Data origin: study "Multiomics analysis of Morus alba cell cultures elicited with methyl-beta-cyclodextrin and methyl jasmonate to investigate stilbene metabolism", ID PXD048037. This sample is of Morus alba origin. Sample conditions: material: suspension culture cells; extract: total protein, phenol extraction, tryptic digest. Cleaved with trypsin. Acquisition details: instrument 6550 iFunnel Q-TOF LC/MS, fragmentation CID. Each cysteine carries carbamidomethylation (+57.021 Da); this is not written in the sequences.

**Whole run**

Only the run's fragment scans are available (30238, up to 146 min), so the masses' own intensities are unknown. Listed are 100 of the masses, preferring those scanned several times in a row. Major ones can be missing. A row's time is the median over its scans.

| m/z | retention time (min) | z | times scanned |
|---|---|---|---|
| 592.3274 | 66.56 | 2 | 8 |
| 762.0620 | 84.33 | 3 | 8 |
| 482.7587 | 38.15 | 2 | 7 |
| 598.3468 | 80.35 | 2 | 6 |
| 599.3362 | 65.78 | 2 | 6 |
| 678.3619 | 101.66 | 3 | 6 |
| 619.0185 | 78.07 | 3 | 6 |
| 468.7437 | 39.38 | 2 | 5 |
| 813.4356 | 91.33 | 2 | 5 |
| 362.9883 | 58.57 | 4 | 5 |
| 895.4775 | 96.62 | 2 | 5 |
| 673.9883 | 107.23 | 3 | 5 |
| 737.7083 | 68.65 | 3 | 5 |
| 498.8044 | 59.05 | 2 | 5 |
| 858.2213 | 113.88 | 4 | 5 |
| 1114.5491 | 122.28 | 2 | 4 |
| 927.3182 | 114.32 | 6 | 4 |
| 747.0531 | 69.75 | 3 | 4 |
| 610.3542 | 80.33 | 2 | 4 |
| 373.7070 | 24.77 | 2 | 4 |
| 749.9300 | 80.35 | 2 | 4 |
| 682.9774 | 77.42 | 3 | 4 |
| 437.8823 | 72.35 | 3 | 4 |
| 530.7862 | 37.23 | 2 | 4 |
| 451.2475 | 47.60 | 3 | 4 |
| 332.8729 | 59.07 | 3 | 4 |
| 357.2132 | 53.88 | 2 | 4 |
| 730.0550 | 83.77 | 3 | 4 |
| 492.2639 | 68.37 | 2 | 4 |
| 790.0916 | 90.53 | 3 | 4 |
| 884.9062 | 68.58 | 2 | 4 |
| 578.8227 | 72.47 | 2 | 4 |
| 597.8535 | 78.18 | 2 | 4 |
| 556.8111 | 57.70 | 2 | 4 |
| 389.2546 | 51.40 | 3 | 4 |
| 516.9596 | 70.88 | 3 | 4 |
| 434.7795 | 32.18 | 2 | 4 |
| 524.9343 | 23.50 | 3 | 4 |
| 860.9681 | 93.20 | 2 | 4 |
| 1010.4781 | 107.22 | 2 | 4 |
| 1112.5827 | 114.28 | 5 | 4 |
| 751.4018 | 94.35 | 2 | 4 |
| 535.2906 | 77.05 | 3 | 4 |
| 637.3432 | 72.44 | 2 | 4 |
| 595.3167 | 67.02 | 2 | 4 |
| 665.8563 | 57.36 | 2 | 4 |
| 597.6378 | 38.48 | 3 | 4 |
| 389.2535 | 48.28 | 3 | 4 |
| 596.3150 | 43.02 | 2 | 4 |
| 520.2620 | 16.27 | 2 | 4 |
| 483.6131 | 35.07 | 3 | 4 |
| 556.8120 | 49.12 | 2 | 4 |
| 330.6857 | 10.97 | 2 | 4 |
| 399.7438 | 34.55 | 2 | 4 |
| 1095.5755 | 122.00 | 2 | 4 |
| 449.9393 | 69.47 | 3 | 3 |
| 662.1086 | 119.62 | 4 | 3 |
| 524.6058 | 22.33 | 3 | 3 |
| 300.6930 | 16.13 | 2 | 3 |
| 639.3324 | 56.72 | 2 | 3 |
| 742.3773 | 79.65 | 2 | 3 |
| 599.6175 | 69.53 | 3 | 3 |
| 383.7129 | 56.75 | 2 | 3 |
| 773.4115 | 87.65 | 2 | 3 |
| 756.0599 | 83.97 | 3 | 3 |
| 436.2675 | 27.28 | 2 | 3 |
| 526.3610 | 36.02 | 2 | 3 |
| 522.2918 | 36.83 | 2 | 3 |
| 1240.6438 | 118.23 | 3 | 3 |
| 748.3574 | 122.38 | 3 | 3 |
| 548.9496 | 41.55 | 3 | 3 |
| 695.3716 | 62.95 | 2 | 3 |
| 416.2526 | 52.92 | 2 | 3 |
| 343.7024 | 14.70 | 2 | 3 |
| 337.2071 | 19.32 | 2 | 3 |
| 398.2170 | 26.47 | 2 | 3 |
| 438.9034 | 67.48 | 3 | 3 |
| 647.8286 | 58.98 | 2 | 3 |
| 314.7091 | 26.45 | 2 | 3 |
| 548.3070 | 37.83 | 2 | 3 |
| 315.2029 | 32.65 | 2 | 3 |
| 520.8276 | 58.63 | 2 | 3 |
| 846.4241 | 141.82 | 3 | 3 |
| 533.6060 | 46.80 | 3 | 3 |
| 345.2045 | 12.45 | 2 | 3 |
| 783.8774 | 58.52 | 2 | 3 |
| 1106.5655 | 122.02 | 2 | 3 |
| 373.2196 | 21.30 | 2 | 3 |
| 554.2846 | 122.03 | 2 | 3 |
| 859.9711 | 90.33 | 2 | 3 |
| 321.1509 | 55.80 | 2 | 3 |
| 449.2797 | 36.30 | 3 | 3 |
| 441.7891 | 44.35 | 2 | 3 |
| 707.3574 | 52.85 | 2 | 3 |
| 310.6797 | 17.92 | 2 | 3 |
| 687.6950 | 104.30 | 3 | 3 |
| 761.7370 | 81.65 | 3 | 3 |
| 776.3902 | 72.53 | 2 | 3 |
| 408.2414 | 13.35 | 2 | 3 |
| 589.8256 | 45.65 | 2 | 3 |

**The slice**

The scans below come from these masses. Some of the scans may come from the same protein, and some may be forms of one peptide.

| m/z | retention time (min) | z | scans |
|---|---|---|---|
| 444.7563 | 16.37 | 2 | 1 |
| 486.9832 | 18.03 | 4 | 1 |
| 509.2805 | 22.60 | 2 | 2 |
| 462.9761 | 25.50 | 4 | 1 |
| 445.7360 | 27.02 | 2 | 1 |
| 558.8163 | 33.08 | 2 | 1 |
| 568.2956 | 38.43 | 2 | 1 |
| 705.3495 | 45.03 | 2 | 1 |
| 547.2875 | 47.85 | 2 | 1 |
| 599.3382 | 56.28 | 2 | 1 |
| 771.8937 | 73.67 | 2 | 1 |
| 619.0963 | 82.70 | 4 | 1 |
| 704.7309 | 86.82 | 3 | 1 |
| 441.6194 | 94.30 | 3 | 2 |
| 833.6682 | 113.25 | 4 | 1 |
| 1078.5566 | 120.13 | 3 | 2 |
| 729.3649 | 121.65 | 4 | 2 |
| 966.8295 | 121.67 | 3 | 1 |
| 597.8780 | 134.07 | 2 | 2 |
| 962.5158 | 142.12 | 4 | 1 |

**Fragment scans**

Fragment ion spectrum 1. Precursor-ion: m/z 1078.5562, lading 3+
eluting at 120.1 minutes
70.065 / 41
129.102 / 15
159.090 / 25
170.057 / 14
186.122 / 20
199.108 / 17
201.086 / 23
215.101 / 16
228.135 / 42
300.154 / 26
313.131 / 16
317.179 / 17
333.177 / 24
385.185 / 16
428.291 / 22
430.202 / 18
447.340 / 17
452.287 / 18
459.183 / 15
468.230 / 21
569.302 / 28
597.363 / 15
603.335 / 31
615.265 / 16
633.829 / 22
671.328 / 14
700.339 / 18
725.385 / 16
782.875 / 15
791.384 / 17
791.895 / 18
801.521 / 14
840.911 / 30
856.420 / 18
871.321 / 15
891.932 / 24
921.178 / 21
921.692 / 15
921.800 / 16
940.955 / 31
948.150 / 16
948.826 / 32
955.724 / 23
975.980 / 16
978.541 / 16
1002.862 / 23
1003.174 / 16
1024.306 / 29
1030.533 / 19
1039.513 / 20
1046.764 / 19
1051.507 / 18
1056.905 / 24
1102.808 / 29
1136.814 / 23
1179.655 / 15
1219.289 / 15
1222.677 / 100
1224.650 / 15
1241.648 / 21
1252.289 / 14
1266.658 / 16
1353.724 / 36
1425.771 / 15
Marked peaks:
m/z 70.065: P immonium
m/z 129.102: y1-H2O
m/z 159.090: W immonium
m/z 186.122: y2-H2O
m/z 215.101: b2
m/z 300.154: int VEA
m/z 333.177: y3
m/z 569.302: b11^2
m/z 603.335: y10-NH3^2
m/z 633.829: b12^2
m/z 671.328: b6
m/z 782.875: b14-NH3^2
m/z 791.384: b14^2
m/z 840.911: b15^2
m/z 940.955: b17^2
m/z 975.980: y16-NH3^2
m/z 1222.677: y10
m/z 1266.658: b12
m/z 1353.724: y11
Suggested sequence: VDVDELKPVAAEWEVEAMPTFLFLK(carb)EGK
Certainty: 20%
Also possible: VDVDELKPVAAEWEVEAMPTFLFLKEGK(carb) (15%)
Too few site-determining ions to place the modification firmly.
Source protein: Thioredoxin H-type 1 (L484_021898, W9S3Z3, Morus notabilis), if the peptide is right

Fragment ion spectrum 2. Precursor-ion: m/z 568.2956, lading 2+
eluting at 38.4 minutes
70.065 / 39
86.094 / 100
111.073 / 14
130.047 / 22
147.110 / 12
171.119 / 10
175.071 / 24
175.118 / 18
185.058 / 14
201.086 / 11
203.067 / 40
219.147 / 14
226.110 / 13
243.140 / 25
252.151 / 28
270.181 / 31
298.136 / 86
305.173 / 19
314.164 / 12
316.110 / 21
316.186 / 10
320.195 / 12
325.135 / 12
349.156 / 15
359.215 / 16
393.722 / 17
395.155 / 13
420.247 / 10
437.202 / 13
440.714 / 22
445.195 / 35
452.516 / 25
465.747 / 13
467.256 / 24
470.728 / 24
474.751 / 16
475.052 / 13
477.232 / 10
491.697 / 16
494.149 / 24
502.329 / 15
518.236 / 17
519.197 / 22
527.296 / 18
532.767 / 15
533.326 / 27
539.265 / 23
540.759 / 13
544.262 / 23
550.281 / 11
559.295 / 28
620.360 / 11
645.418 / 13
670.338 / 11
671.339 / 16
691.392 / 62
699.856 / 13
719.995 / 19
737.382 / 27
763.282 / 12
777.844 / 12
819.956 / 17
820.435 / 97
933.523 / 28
Marked peaks:
m/z 86.094: L/I immonium
m/z 147.110: y1
m/z 175.071: a2
m/z 185.058: b2-H2O
m/z 203.067: b2
m/z 298.136: b3-H2O
m/z 316.186: int ITT
m/z 420.247: y4
m/z 445.195: b4
m/z 533.326: y5
m/z 559.295: p-H2O^2
m/z 620.360: y6
m/z 691.392: y7
m/z 820.435: y8
m/z 933.523: y9
Suggested sequence: DSLEASITTAK
Certainty: 99%
Source protein: Adenylyl cyclase-associated protein (L484_027433, W9S8N2, Morus notabilis)

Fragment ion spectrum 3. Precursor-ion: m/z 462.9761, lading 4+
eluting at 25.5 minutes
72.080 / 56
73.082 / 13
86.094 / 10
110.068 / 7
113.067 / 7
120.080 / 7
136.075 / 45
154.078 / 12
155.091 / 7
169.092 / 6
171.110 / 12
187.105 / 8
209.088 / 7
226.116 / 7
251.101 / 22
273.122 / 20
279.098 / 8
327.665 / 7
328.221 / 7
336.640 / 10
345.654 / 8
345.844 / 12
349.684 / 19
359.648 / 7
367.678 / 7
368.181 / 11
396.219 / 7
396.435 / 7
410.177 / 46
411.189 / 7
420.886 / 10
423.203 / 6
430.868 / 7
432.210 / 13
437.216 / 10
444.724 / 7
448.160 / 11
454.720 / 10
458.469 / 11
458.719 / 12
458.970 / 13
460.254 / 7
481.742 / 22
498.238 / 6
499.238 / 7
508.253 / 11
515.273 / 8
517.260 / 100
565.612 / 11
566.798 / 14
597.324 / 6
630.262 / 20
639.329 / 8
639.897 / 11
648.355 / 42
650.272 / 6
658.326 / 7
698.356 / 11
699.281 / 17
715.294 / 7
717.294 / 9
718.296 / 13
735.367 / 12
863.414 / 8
Marked peaks:
m/z 72.080: V immonium
m/z 136.075: Y immonium
m/z 273.122: y2-NH3
m/z 410.177: b4
m/z 423.203: y7-H2O^2
m/z 432.210: y7^2
m/z 437.216: int AVEH
m/z 458.469: p-H2O^4
m/z 458.719: p-NH3^4
m/z 458.970: p-NH3^4+i
m/z 481.742: y8^2
m/z 498.238: y4
m/z 508.253: y9-H2O^2
m/z 517.260: y9^2
m/z 566.798: y10^2
m/z 630.262: b6
m/z 699.281: b7-H2O
m/z 717.294: b7
m/z 863.414: y7
Suggested sequence: HQSGYGSVAVEHVAHDR
Certainty: 90%
Source protein: Uncharacterized protein (L484_013688, W9R1H4, Morus notabilis)

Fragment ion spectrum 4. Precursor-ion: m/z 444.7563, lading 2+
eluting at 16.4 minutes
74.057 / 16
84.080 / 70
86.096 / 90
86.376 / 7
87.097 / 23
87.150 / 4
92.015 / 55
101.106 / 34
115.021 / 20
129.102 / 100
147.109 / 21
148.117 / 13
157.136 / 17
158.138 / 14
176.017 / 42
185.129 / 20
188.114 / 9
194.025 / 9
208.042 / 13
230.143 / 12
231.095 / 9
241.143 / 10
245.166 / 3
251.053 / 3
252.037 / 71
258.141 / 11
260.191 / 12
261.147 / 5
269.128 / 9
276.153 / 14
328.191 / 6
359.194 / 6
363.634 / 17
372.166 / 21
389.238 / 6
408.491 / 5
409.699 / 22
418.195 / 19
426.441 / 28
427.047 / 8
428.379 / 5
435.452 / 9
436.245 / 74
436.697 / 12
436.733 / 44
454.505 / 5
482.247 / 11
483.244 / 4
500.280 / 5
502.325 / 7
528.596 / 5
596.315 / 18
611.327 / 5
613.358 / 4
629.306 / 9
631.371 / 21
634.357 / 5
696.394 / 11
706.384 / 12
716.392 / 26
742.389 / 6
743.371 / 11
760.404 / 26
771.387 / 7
Marked peaks:
m/z 84.080: K-NH3 immonium
m/z 86.096: L/I immonium
m/z 101.106: a1
m/z 129.102: y1-H2O
m/z 258.141: b2
m/z 276.153: y2
m/z 359.194: a3
m/z 389.238: y3
m/z 436.245: p-NH3^2
m/z 483.244: b4-NH3
m/z 500.280: b4
m/z 502.325: y4
m/z 613.358: b5
m/z 631.371: y5
m/z 742.389: b6
m/z 743.371: y6-NH3
m/z 760.404: y6
Suggested sequence: KEELLEK
Certainty: 98%
Source protein: Thioredoxin H-type 1 (L484_021898, W9S3Z3, Morus notabilis)

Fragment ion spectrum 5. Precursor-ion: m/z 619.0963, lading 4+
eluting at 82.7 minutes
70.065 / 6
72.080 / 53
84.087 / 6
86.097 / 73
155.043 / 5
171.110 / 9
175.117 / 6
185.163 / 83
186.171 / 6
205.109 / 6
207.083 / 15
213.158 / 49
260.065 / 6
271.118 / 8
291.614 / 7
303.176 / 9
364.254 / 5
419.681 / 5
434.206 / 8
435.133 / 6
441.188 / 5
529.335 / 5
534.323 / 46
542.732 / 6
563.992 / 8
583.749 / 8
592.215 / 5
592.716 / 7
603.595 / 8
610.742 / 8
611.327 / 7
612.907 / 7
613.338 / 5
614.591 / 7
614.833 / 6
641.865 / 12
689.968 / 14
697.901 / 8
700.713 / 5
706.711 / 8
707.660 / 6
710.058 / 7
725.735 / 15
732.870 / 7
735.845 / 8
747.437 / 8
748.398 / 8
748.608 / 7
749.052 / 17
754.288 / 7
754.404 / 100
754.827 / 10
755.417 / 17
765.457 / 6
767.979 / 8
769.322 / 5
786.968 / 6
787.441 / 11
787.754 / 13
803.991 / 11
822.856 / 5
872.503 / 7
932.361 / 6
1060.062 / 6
Marked peaks:
m/z 70.065: P immonium
m/z 72.080: V immonium
m/z 86.097: L/I immonium
m/z 171.110: int LG
m/z 175.117: y1
m/z 185.163: a2
m/z 213.158: b2
m/z 303.176: y3
m/z 434.206: b9^2
m/z 534.323: y10^2
m/z 614.591: p-H2O^4
m/z 614.833: p-NH3^4
m/z 697.901: y13^2
m/z 747.437: y14^2
m/z 754.404: y22^3
m/z 787.441: y23^3
m/z 803.991: y15^2
m/z 872.503: y16^2
Suggested sequence: LVSGGSDNHLVLVDLRPLGIDGAR
Certainty: 90%
Source protein: Serine hydroxymethyltransferase (L484_004124, W9SNS7, Morus notabilis)

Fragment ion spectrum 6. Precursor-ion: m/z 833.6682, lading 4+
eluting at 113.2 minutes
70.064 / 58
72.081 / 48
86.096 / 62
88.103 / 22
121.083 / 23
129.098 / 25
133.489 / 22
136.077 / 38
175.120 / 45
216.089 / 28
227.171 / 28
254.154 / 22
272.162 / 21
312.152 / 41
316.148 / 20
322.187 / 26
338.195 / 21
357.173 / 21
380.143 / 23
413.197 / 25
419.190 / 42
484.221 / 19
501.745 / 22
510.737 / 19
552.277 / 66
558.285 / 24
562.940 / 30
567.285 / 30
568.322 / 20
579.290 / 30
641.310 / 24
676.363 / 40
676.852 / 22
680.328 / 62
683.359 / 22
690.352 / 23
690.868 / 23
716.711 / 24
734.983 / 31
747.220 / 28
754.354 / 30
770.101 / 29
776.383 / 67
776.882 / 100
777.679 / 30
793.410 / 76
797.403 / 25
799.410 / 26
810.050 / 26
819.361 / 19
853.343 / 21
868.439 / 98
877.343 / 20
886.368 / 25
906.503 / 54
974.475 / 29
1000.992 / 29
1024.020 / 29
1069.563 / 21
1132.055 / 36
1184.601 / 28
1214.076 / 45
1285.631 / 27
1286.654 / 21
Marked peaks:
m/z 70.064: P immonium
m/z 72.081: V immonium
m/z 86.096: L/I immonium
m/z 136.077: Y immonium
m/z 175.120: y1
m/z 312.152: int PDV
m/z 316.148: int DVT
m/z 322.187: y2
m/z 357.173: int AGVE
m/z 380.143: int TDY
m/z 419.190: int FVGD
m/z 501.745: b10-H2O^2
m/z 510.737: b10^2
m/z 552.277: y4
m/z 558.285: b11-H2O^2
m/z 567.285: b11^2
m/z 579.290: b17^3
m/z 680.328: y5
m/z 690.352: b13^2
m/z 776.383: b15^2
m/z 776.882: b15^2+i
m/z 793.410: y6
m/z 868.439: b17^2
m/z 906.503: y7
m/z 974.475: b19^2
m/z 1024.020: b20^2
m/z 1069.563: y8
m/z 1132.055: b22^2
m/z 1184.601: y9
m/z 1285.631: y10
Suggested sequence: RPDAAGVEHSIFVGDLAPDVTDYLLQETFR
Certainty: 98%
Source protein: Polyadenylate-binding protein RBP47B (L484_017881, W9SPF1, Morus notabilis)

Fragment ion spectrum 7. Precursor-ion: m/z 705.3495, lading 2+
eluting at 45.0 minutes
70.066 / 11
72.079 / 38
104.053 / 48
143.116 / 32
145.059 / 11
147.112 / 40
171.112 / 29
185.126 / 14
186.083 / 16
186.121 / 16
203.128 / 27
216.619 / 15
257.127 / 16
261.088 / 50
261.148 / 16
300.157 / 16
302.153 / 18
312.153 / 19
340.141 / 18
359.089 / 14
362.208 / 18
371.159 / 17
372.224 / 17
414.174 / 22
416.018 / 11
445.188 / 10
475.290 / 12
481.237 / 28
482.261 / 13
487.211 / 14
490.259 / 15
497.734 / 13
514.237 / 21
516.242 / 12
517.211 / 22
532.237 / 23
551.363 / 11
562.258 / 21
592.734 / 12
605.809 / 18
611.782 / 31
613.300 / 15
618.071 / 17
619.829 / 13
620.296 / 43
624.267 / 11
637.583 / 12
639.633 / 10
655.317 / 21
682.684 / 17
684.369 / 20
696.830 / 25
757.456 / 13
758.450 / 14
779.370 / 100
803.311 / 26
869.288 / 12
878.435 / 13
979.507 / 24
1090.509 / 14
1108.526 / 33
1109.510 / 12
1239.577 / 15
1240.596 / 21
Marked peaks:
m/z 72.079: V immonium
m/z 104.053: M immonium
m/z 143.116: a2
m/z 145.059: int GS
m/z 147.112: y1
m/z 171.112: b2
m/z 261.088: int ME
m/z 302.153: b3
m/z 362.208: y3
m/z 475.290: y4
m/z 481.237: y9-H2O^2
m/z 514.237: b5-H2O
m/z 532.237: b5
m/z 611.782: y11-NH3^2
m/z 613.300: b6-H2O
m/z 620.296: y11^2
m/z 696.830: p-NH3^2
m/z 779.370: y7
m/z 878.435: y8
m/z 979.507: y9
m/z 1090.509: y10-H2O
m/z 1108.526: y10
m/z 1239.577: y11
Suggested sequence: AVMETVGSCLTNK
Certainty: 90%
Source protein: Serine hydroxymethyltransferase (L484_004124, W9SNS7, Morus notabilis)

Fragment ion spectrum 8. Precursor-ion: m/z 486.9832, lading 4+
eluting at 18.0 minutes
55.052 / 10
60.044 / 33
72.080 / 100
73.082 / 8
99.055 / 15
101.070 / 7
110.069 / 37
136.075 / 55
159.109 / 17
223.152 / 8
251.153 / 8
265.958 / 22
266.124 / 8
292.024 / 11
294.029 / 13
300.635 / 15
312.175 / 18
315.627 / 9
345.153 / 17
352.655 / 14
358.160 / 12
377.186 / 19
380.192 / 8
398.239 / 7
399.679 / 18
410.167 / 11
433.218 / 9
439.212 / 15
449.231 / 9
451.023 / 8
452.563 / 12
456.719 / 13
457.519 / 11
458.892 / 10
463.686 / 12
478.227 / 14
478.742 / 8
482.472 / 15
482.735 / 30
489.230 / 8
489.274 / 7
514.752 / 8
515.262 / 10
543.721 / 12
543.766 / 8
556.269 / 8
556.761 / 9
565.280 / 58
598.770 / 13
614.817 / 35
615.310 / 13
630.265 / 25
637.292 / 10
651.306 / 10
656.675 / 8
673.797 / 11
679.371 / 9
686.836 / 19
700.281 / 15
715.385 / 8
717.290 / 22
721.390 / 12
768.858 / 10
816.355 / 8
Marked peaks:
m/z 60.044: S immonium
m/z 72.080: V immonium
m/z 73.082: V immonium+i
m/z 101.070: Q immonium
m/z 110.069: H immonium
m/z 136.075: Y immonium
m/z 266.124: b2
m/z 312.175: y2
m/z 315.627: b6^2
m/z 377.186: y9^3
m/z 399.679: b8-H2O^2
m/z 439.212: y11^3
m/z 449.231: y3
m/z 482.472: p-H2O^4
m/z 482.735: p-NH3^4
m/z 514.752: y8^2
m/z 556.269: y9-H2O^2
m/z 556.761: y9-NH3^2
m/z 565.280: y9^2
m/z 614.817: y10^2
m/z 630.265: b6
m/z 686.836: y12^2
m/z 700.281: b7-NH3
m/z 717.290: b7
m/z 816.355: b8
Suggested sequence: HQSGYGSVTVEHVDHHR
Certainty: 99%
Source protein: Uncharacterized protein (L484_013688, W9R1H4, Morus notabilis)

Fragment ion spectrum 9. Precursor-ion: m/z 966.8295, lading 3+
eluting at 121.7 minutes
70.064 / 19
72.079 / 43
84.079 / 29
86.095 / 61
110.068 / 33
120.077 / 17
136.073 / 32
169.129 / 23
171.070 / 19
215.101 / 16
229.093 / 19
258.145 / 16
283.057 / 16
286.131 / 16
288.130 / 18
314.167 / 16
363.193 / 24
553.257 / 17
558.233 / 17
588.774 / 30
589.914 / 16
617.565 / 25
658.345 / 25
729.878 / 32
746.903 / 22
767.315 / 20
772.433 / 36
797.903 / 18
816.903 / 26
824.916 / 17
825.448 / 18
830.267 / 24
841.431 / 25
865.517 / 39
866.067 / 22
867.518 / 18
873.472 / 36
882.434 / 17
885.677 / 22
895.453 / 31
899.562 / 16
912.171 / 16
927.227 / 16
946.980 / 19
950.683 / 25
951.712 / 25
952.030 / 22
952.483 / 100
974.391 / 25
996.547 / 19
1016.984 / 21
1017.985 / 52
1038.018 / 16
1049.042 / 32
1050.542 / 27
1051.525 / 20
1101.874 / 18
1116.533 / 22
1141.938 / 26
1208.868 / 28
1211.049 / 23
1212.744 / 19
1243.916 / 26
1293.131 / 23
Marked peaks: no ion series assigned
Suggested sequence: no reliable match

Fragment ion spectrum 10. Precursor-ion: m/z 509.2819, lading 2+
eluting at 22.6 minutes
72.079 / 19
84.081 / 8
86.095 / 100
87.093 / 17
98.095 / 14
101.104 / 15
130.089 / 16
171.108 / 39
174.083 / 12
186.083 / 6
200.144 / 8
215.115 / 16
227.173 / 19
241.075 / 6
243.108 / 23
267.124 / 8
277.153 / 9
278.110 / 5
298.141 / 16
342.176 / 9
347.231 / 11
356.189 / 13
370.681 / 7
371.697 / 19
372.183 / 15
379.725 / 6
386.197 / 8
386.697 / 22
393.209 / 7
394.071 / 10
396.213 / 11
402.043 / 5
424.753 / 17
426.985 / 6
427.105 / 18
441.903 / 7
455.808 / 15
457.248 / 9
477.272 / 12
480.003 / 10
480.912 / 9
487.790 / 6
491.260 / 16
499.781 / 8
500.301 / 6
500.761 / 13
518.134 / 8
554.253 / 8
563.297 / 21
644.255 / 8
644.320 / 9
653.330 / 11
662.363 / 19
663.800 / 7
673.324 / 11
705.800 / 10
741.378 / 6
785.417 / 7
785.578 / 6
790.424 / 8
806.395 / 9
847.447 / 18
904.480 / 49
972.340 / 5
Marked peaks:
m/z 72.079: V immonium
m/z 84.081: K-NH3 immonium
m/z 86.095: L/I immonium
m/z 171.108: b2
m/z 243.108: int GGQ
m/z 342.176: int GGQV
m/z 347.231: y3
m/z 356.189: b4
m/z 372.183: int GQVS
m/z 500.761: p-NH3^2
m/z 563.297: y5
m/z 653.330: b7-H2O
m/z 662.363: y6
m/z 790.424: y7
m/z 847.447: y8
m/z 904.480: y9
Suggested sequence: IGGQVSEVTK
Certainty: 99%
Source protein: Adenylyl cyclase-associated protein (L484_027433, W9S8N2, Morus notabilis)

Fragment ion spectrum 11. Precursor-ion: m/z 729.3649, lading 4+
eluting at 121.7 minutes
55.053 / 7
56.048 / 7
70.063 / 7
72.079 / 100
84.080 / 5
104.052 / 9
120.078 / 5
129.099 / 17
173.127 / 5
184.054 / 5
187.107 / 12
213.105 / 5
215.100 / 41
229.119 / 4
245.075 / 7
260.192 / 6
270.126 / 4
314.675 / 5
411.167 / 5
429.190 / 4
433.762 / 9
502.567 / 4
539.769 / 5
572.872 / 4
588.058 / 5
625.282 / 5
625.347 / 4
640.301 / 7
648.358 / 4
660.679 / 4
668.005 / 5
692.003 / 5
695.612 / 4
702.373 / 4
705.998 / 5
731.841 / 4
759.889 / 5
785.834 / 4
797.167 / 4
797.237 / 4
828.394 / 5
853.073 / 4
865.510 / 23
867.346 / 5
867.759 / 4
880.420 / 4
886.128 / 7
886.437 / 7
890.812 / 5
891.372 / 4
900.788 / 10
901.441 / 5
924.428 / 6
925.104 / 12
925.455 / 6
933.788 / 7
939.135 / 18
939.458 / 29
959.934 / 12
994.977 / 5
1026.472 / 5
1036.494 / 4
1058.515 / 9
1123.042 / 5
Marked peaks:
m/z 70.063: P immonium
m/z 72.079: V immonium
m/z 84.080: K-NH3 immonium
m/z 104.052: M immonium
m/z 120.078: F immonium
m/z 187.107: a2
m/z 215.100: b2
m/z 229.119: int VE
m/z 245.075: int DE
m/z 260.192: y2
m/z 429.190: b4
m/z 648.358: y11^2
m/z 731.841: y12^2
m/z 865.510: y7
m/z 867.759: y22^3
m/z 880.420: y14-H2O^2
m/z 900.788: y23^3
m/z 924.428: b16^2
m/z 939.135: y24^3
m/z 959.934: b17^2
m/z 1058.515: y18^2
Suggested sequence: VDVDELKPVAAEWEVEAMPTFLFLK + a calcium ion in place of two protons (+37.947 Da) (site open)
Certainty: 40%
Source protein: Thioredoxin H-type 1 (L484_021898, W9S3Z3, Morus notabilis), if the peptide is right

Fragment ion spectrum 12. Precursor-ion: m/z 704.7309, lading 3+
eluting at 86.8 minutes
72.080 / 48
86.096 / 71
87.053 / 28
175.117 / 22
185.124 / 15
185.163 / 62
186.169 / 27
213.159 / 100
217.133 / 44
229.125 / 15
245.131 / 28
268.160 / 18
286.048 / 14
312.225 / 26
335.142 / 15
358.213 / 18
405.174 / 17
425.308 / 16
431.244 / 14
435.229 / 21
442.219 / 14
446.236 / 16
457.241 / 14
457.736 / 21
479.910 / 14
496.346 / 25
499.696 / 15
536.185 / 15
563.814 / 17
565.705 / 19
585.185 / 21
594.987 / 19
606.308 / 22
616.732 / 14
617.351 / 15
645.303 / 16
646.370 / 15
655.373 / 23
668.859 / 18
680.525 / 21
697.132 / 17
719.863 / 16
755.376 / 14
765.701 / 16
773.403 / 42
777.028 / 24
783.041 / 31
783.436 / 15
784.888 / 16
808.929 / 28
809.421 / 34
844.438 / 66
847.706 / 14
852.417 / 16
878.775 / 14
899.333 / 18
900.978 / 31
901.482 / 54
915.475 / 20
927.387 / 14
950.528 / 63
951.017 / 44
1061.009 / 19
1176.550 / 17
Marked peaks:
m/z 72.080: V immonium
m/z 86.096: L/I immonium
m/z 175.117: y1
m/z 185.163: a2
m/z 213.159: b2
m/z 312.225: b3
m/z 425.308: b4
m/z 457.241: y8-NH3^2
m/z 496.346: b5
m/z 773.403: y13^2
m/z 808.929: y14^2
m/z 844.438: y15^2
m/z 900.978: y16^2
m/z 901.482: y16^2+i
m/z 950.528: y17^2
Suggested sequence: VLVLAATNRPFDLDEAVIR
Certainty: 90%
Source protein: ATPase family AAA domain-containing protein 1-A (L484_002186, W9RQR6, Morus notabilis)

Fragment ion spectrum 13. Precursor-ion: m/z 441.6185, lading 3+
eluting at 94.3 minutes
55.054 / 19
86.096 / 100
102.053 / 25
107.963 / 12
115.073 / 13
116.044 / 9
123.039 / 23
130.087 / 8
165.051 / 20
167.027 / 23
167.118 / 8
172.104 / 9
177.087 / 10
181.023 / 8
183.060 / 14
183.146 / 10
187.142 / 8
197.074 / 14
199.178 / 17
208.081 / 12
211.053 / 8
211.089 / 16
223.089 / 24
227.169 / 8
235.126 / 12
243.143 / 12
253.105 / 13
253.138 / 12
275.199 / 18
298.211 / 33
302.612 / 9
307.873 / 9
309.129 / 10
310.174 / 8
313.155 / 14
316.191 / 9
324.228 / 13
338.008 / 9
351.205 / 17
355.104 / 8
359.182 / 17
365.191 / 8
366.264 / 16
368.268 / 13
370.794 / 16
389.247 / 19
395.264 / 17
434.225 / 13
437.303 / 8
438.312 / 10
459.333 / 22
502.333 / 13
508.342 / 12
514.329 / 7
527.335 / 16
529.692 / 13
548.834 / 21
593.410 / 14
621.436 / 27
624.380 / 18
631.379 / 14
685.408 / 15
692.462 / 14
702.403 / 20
Marked peaks:
m/z 86.096: L/I immonium
m/z 130.087: y1-NH3
m/z 199.178: a2
m/z 298.211: b3
m/z 316.191: y5^2
m/z 324.228: int PIL
m/z 389.247: y3
m/z 395.264: b4
m/z 502.333: y4
m/z 508.342: b5
m/z 548.834: y10^2
m/z 621.436: b6
m/z 631.379: y5
m/z 692.462: b7
m/z 702.403: y6
Suggested sequence: LIAPILAELAK(carb)K
Certainty: 55%
Also possible: LIAPILAELAKK(carb) (30%)
Too few site-determining ions to place the modification firmly.
Source protein: Thioredoxin H-type 1 (L484_021898, W9S3Z3, Morus notabilis)

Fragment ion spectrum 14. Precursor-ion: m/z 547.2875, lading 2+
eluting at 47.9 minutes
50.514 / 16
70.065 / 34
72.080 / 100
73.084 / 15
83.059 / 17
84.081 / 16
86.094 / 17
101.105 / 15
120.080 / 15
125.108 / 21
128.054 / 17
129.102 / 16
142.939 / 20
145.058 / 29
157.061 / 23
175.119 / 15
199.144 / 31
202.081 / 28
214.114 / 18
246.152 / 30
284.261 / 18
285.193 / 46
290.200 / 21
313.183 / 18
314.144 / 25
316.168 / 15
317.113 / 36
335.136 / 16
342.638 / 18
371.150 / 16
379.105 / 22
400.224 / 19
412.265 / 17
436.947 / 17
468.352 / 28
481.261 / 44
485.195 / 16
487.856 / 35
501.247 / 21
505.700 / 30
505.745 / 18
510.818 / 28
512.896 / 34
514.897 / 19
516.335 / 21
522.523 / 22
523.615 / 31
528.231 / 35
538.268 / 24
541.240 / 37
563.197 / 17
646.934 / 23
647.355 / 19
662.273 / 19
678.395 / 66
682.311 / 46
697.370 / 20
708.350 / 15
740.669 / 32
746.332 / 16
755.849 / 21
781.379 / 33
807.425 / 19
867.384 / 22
Marked peaks:
m/z 72.080: V immonium
m/z 73.084: V immonium+i
m/z 120.080: F immonium
m/z 175.119: y1
m/z 214.114: b3
m/z 246.152: y2
m/z 313.183: b4
m/z 481.261: y9-H2O^2
m/z 538.268: p-H2O^2
m/z 682.311: y6
m/z 781.379: y7
Suggested sequence: GGVVVSFSDAR
Certainty: 90%
Source protein: Rubisco accumulation factor 1 (L484_024527, W9RQR4, Morus notabilis)

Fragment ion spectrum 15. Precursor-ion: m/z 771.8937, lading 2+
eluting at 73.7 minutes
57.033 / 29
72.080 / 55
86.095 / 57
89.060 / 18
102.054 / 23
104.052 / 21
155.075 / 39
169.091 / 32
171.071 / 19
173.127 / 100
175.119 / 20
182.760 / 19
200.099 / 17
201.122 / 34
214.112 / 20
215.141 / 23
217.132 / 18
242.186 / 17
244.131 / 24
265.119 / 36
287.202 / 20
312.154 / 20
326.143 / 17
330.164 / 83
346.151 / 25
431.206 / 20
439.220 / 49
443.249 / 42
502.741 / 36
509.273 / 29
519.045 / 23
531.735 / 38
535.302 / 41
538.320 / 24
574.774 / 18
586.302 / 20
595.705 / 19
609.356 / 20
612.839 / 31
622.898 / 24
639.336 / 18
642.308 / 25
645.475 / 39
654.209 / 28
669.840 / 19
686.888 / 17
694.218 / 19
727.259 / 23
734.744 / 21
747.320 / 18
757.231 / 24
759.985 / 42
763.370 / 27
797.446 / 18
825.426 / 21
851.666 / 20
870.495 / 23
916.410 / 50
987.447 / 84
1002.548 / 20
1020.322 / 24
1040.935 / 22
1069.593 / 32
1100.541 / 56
Marked peaks:
m/z 86.095: L/I immonium
m/z 102.054: E immonium
m/z 173.127: a2
m/z 175.119: y1
m/z 201.122: b2
m/z 312.154: b3-H2O
m/z 330.164: b3
m/z 443.249: b4
m/z 538.320: b5-H2O
m/z 586.302: y4
m/z 609.356: b6-H2O
m/z 763.370: p-NH3^2
m/z 825.426: b8-H2O
m/z 916.410: y7
m/z 987.447: y8
m/z 1100.541: y9
Suggested sequence: SLELIASENFTYR
Certainty: 99%
Source protein: Serine hydroxymethyltransferase (L484_004124, W9SNS7, Morus notabilis)

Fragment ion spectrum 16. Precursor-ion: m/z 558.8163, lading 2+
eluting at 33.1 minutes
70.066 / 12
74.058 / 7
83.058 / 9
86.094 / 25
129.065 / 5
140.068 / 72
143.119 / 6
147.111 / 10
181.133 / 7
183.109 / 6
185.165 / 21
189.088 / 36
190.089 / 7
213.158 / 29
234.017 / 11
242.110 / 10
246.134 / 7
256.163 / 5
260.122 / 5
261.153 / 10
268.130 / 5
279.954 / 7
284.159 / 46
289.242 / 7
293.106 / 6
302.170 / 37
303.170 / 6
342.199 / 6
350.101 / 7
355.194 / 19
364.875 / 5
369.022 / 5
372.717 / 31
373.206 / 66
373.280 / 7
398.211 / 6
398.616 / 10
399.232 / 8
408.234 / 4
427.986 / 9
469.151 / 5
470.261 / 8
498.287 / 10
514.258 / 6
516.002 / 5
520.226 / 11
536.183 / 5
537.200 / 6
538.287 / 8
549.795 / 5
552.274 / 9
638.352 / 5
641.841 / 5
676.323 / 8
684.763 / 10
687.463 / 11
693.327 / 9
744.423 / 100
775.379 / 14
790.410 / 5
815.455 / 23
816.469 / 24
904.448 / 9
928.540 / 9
Marked peaks:
m/z 70.066: P immonium
m/z 86.094: L/I immonium
m/z 147.111: y1
m/z 189.088: b2
m/z 256.163: int GVV
m/z 284.159: b3-H2O
m/z 302.170: b3
m/z 355.194: b4-H2O
m/z 372.717: y8^2
m/z 373.206: b4
m/z 399.232: y9-H2O^2
m/z 408.234: y9^2
m/z 470.261: b5
m/z 744.423: y8
m/z 815.455: y9
m/z 928.540: y10
Suggested sequence: TSLAPGSGVVTK
Certainty: 90%
Source protein: Aconitate hydratase (L484_001993, W9RLC6, Morus notabilis)

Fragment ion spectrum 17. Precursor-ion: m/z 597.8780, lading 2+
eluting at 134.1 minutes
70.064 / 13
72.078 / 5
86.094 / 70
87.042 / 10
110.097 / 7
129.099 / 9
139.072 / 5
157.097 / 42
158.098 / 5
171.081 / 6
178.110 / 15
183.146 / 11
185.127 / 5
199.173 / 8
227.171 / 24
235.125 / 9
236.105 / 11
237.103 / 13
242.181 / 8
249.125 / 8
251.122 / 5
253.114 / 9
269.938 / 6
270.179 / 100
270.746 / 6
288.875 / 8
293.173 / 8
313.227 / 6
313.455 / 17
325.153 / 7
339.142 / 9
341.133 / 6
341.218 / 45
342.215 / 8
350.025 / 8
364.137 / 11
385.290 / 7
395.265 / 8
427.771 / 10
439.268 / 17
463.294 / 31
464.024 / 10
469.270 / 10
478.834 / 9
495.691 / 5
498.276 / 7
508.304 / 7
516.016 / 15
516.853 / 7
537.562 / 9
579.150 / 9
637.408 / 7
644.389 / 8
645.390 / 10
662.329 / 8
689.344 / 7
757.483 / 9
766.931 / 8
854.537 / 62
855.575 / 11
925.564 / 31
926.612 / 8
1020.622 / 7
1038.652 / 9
Marked peaks:
m/z 70.064: P immonium
m/z 86.094: L/I immonium
m/z 157.097: b1
m/z 185.127: int IA
m/z 270.179: b2
m/z 313.227: a3
m/z 341.218: b3
m/z 395.265: int IAPI
m/z 427.771: y8^2
m/z 463.294: y9^2
m/z 644.389: y6
m/z 757.483: y7
m/z 854.537: y8
m/z 925.564: y9
m/z 1038.652: y10
Suggested sequence: (carb)-LIAPILAELAK
Certainty: 85%
Source protein: Thioredoxin H-type 1 (L484_021898, W9S3Z3, Morus notabilis)

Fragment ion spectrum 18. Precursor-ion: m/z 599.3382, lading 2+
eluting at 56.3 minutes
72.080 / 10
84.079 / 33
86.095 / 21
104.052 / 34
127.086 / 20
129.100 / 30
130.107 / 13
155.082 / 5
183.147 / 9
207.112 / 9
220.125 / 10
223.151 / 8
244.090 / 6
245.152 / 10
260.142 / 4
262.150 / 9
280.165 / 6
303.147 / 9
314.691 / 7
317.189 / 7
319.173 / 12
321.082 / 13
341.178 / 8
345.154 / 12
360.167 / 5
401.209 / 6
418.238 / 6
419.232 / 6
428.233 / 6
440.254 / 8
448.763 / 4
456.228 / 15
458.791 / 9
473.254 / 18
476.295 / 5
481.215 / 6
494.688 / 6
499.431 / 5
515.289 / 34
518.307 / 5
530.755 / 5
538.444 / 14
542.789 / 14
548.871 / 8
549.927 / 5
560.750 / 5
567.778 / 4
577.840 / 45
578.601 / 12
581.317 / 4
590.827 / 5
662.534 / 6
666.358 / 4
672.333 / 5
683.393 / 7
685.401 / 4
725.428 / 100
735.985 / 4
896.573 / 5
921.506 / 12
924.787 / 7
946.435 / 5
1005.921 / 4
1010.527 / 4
Marked peaks:
m/z 72.080: V immonium
m/z 86.095: L/I immonium
m/z 104.052: M immonium
m/z 127.086: int PG-CO
m/z 155.082: int PG
m/z 262.150: y2
m/z 303.147: int MK(carb)
m/z 314.691: y6^2
m/z 341.178: int PGVS
m/z 360.167: int GMK(carb)
m/z 401.209: y4-NH3
m/z 418.238: y4
m/z 419.232: b8^2
m/z 440.254: y8-NH3^2
m/z 448.763: y8^2
m/z 456.228: b4-NH3
m/z 473.254: b4
m/z 515.289: y5
m/z 590.827: p-NH3^2
m/z 666.358: b6-NH3
m/z 683.393: b6
m/z 725.428: y7
m/z 1010.527: y9-NH3
Suggested sequence: LGMK(carb)PIPGVSR
Certainty: 75%
Also possible: (carb)-LGMKPIPGVSR (10%)
Too few site-determining ions to place the modification firmly.
Source protein: Nascent polypeptide-associated complex subunit alpha-like protein (L484_002489, W9S3Y1, Morus notabilis)

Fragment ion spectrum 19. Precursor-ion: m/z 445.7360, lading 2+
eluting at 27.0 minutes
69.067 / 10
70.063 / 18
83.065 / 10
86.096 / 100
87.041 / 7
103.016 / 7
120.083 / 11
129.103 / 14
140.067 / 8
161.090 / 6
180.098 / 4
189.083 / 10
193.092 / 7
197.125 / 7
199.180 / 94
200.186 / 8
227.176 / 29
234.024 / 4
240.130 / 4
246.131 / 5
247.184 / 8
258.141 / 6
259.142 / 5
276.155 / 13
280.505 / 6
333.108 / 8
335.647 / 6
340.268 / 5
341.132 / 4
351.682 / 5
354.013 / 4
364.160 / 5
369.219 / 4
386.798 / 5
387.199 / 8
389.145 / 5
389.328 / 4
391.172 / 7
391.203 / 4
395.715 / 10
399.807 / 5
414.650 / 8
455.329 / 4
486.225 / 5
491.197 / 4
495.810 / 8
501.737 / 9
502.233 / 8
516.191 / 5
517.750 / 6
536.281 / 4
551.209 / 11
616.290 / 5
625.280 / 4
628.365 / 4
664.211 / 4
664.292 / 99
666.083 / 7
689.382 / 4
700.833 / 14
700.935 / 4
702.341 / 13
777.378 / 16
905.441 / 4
Marked peaks: no ion series assigned
Suggested sequence: unknown

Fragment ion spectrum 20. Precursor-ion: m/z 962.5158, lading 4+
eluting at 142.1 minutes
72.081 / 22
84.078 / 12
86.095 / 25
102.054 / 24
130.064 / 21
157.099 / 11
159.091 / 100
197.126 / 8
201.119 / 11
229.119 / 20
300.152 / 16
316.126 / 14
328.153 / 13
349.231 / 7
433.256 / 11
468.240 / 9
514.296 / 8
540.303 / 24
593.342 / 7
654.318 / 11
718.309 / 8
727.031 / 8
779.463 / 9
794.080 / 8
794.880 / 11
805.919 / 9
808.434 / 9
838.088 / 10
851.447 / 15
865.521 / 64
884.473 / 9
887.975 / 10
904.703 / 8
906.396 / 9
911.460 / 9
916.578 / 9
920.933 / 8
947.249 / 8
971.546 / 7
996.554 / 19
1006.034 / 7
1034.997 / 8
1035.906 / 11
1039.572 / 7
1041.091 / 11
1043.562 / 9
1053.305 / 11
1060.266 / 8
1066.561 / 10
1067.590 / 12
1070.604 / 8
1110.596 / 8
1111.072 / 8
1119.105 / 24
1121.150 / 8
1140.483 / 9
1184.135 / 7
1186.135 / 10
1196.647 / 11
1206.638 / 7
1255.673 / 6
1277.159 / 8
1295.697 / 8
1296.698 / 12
Marked peaks:
m/z 72.081: V immonium
m/z 86.095: L/I immonium
m/z 102.054: E immonium
m/z 159.091: W immonium
m/z 197.126: int PV
m/z 229.119: int EV
m/z 300.152: a3
m/z 316.126: int EW
m/z 328.153: b3
m/z 433.256: y7^2
m/z 540.303: b5
m/z 805.919: y13^2
m/z 808.434: b21^3
m/z 851.447: b22^3
m/z 865.521: y7
m/z 884.473: b23^3
m/z 971.546: b8
m/z 996.554: y8
m/z 1067.590: y9
m/z 1070.604: b9
m/z 1110.596: b20-NH3^2
m/z 1119.105: b20^2
m/z 1196.647: y10
m/z 1295.697: y11
m/z 1296.698: y11+i
Suggested sequence: TPEVIFLK(carb)VDVDELKPVAAEWEVEAMPTFLFLK
Certainty: 35%
Source protein: Thioredoxin H-type 1 (L484_021898, W9S3Z3, Morus notabilis), if the peptide is right

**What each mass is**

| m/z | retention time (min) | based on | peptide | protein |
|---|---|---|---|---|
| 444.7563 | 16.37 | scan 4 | KEELLEK | Thioredoxin H-type 1 (W9S3Z3) |
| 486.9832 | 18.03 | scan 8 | HQSGYGSVTVEHVDHHR | Uncharacterized protein (W9R1H4) |
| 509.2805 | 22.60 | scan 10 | IGGQVSEVTK | Adenylyl cyclase-associated protein (W9S8N2) |
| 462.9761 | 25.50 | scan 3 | HQSGYGSVAVEHVAHDR | Uncharacterized protein (W9R1H4) |
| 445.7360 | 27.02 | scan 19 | not assigned | - |
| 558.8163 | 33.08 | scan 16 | TSLAPGSGVVTK | Aconitate hydratase (W9RLC6) |
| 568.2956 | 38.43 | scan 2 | DSLEASITTAK | Adenylyl cyclase-associated protein (W9S8N2) |
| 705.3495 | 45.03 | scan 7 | AVMETVGSCLTNK | Serine hydroxymethyltransferase (W9SNS7) |
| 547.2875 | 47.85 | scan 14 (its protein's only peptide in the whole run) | GGVVVSFSDAR | Rubisco accumulation factor 1 (W9RQR4) (rests on one peptide) |
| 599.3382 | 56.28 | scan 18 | LGMK(carb)PIPGVSR (site uncertain) | Nascent polypeptide-associated complex subunit alpha-like protein (W9S3Y1) |
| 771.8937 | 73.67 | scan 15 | SLELIASENFTYR | Serine hydroxymethyltransferase (W9SNS7) |
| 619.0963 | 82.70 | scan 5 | LVSGGSDNHLVLVDLRPLGIDGAR | Serine hydroxymethyltransferase (W9SNS7) |
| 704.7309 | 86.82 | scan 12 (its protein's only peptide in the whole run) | VLVLAATNRPFDLDEAVIR | ATPase family AAA domain-containing protein 1-A (W9RQR6) (rests on one peptide) |
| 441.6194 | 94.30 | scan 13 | LIAPILAELAK(carb)K (site uncertain) | Thioredoxin H-type 1 (W9S3Z3) |
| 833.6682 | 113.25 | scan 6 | RPDAAGVEHSIFVGDLAPDVTDYLLQETFR | Polyadenylate-binding protein RBP47B (W9SPF1) |
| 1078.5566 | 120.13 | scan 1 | VDVDELKPVAAEWEVEAMPTFLFLK(carb)EGK (only a guess) | Thioredoxin H-type 1 (W9S3Z3), if the peptide is right |
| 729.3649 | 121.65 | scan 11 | VDVDELKPVAAEWEVEAMPTFLFLK with a calcium ion in place of two protons (+37.947 Da); the site is not settled (only a guess) | Thioredoxin H-type 1 (W9S3Z3), if the peptide is right |
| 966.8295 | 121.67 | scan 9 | not assigned | - |
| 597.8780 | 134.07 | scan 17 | (carb)-LIAPILAELAK | Thioredoxin H-type 1 (W9S3Z3) |
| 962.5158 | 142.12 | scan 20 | TPEVIFLK(carb)VDVDELKPVAAEWEVEAMPTFLFLK (only a guess) | Thioredoxin H-type 1 (W9S3Z3), if the peptide is right |

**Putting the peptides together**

- Scans 2 and 10: 2 peptides of Adenylyl cyclase-associated protein (L484_027433, W9S8N2, Morus notabilis). These scans cover residues 65-74 and 420-430 of its 627 residues.
- Scans 3 and 8: 2 peptides of Uncharacterized protein (L484_013688, W9R1H4, Morus notabilis). These scans cover residues 87-103 and 117-133 of its 362 residues.
- Scans 4, 13 and 17: 3 peptides of Thioredoxin H-type 1 (L484_021898, W9S3Z3, Morus notabilis). These scans cover residues 103-114 and 160-166 of its 174 residues. Scans 1, 11 and 20 may belong here too.
- Scans 5, 7 and 15: 3 peptides of Serine hydroxymethyltransferase (L484_004124, W9SNS7, Morus notabilis). These scans cover residues 92-117 and 385-408 of its 517 residues.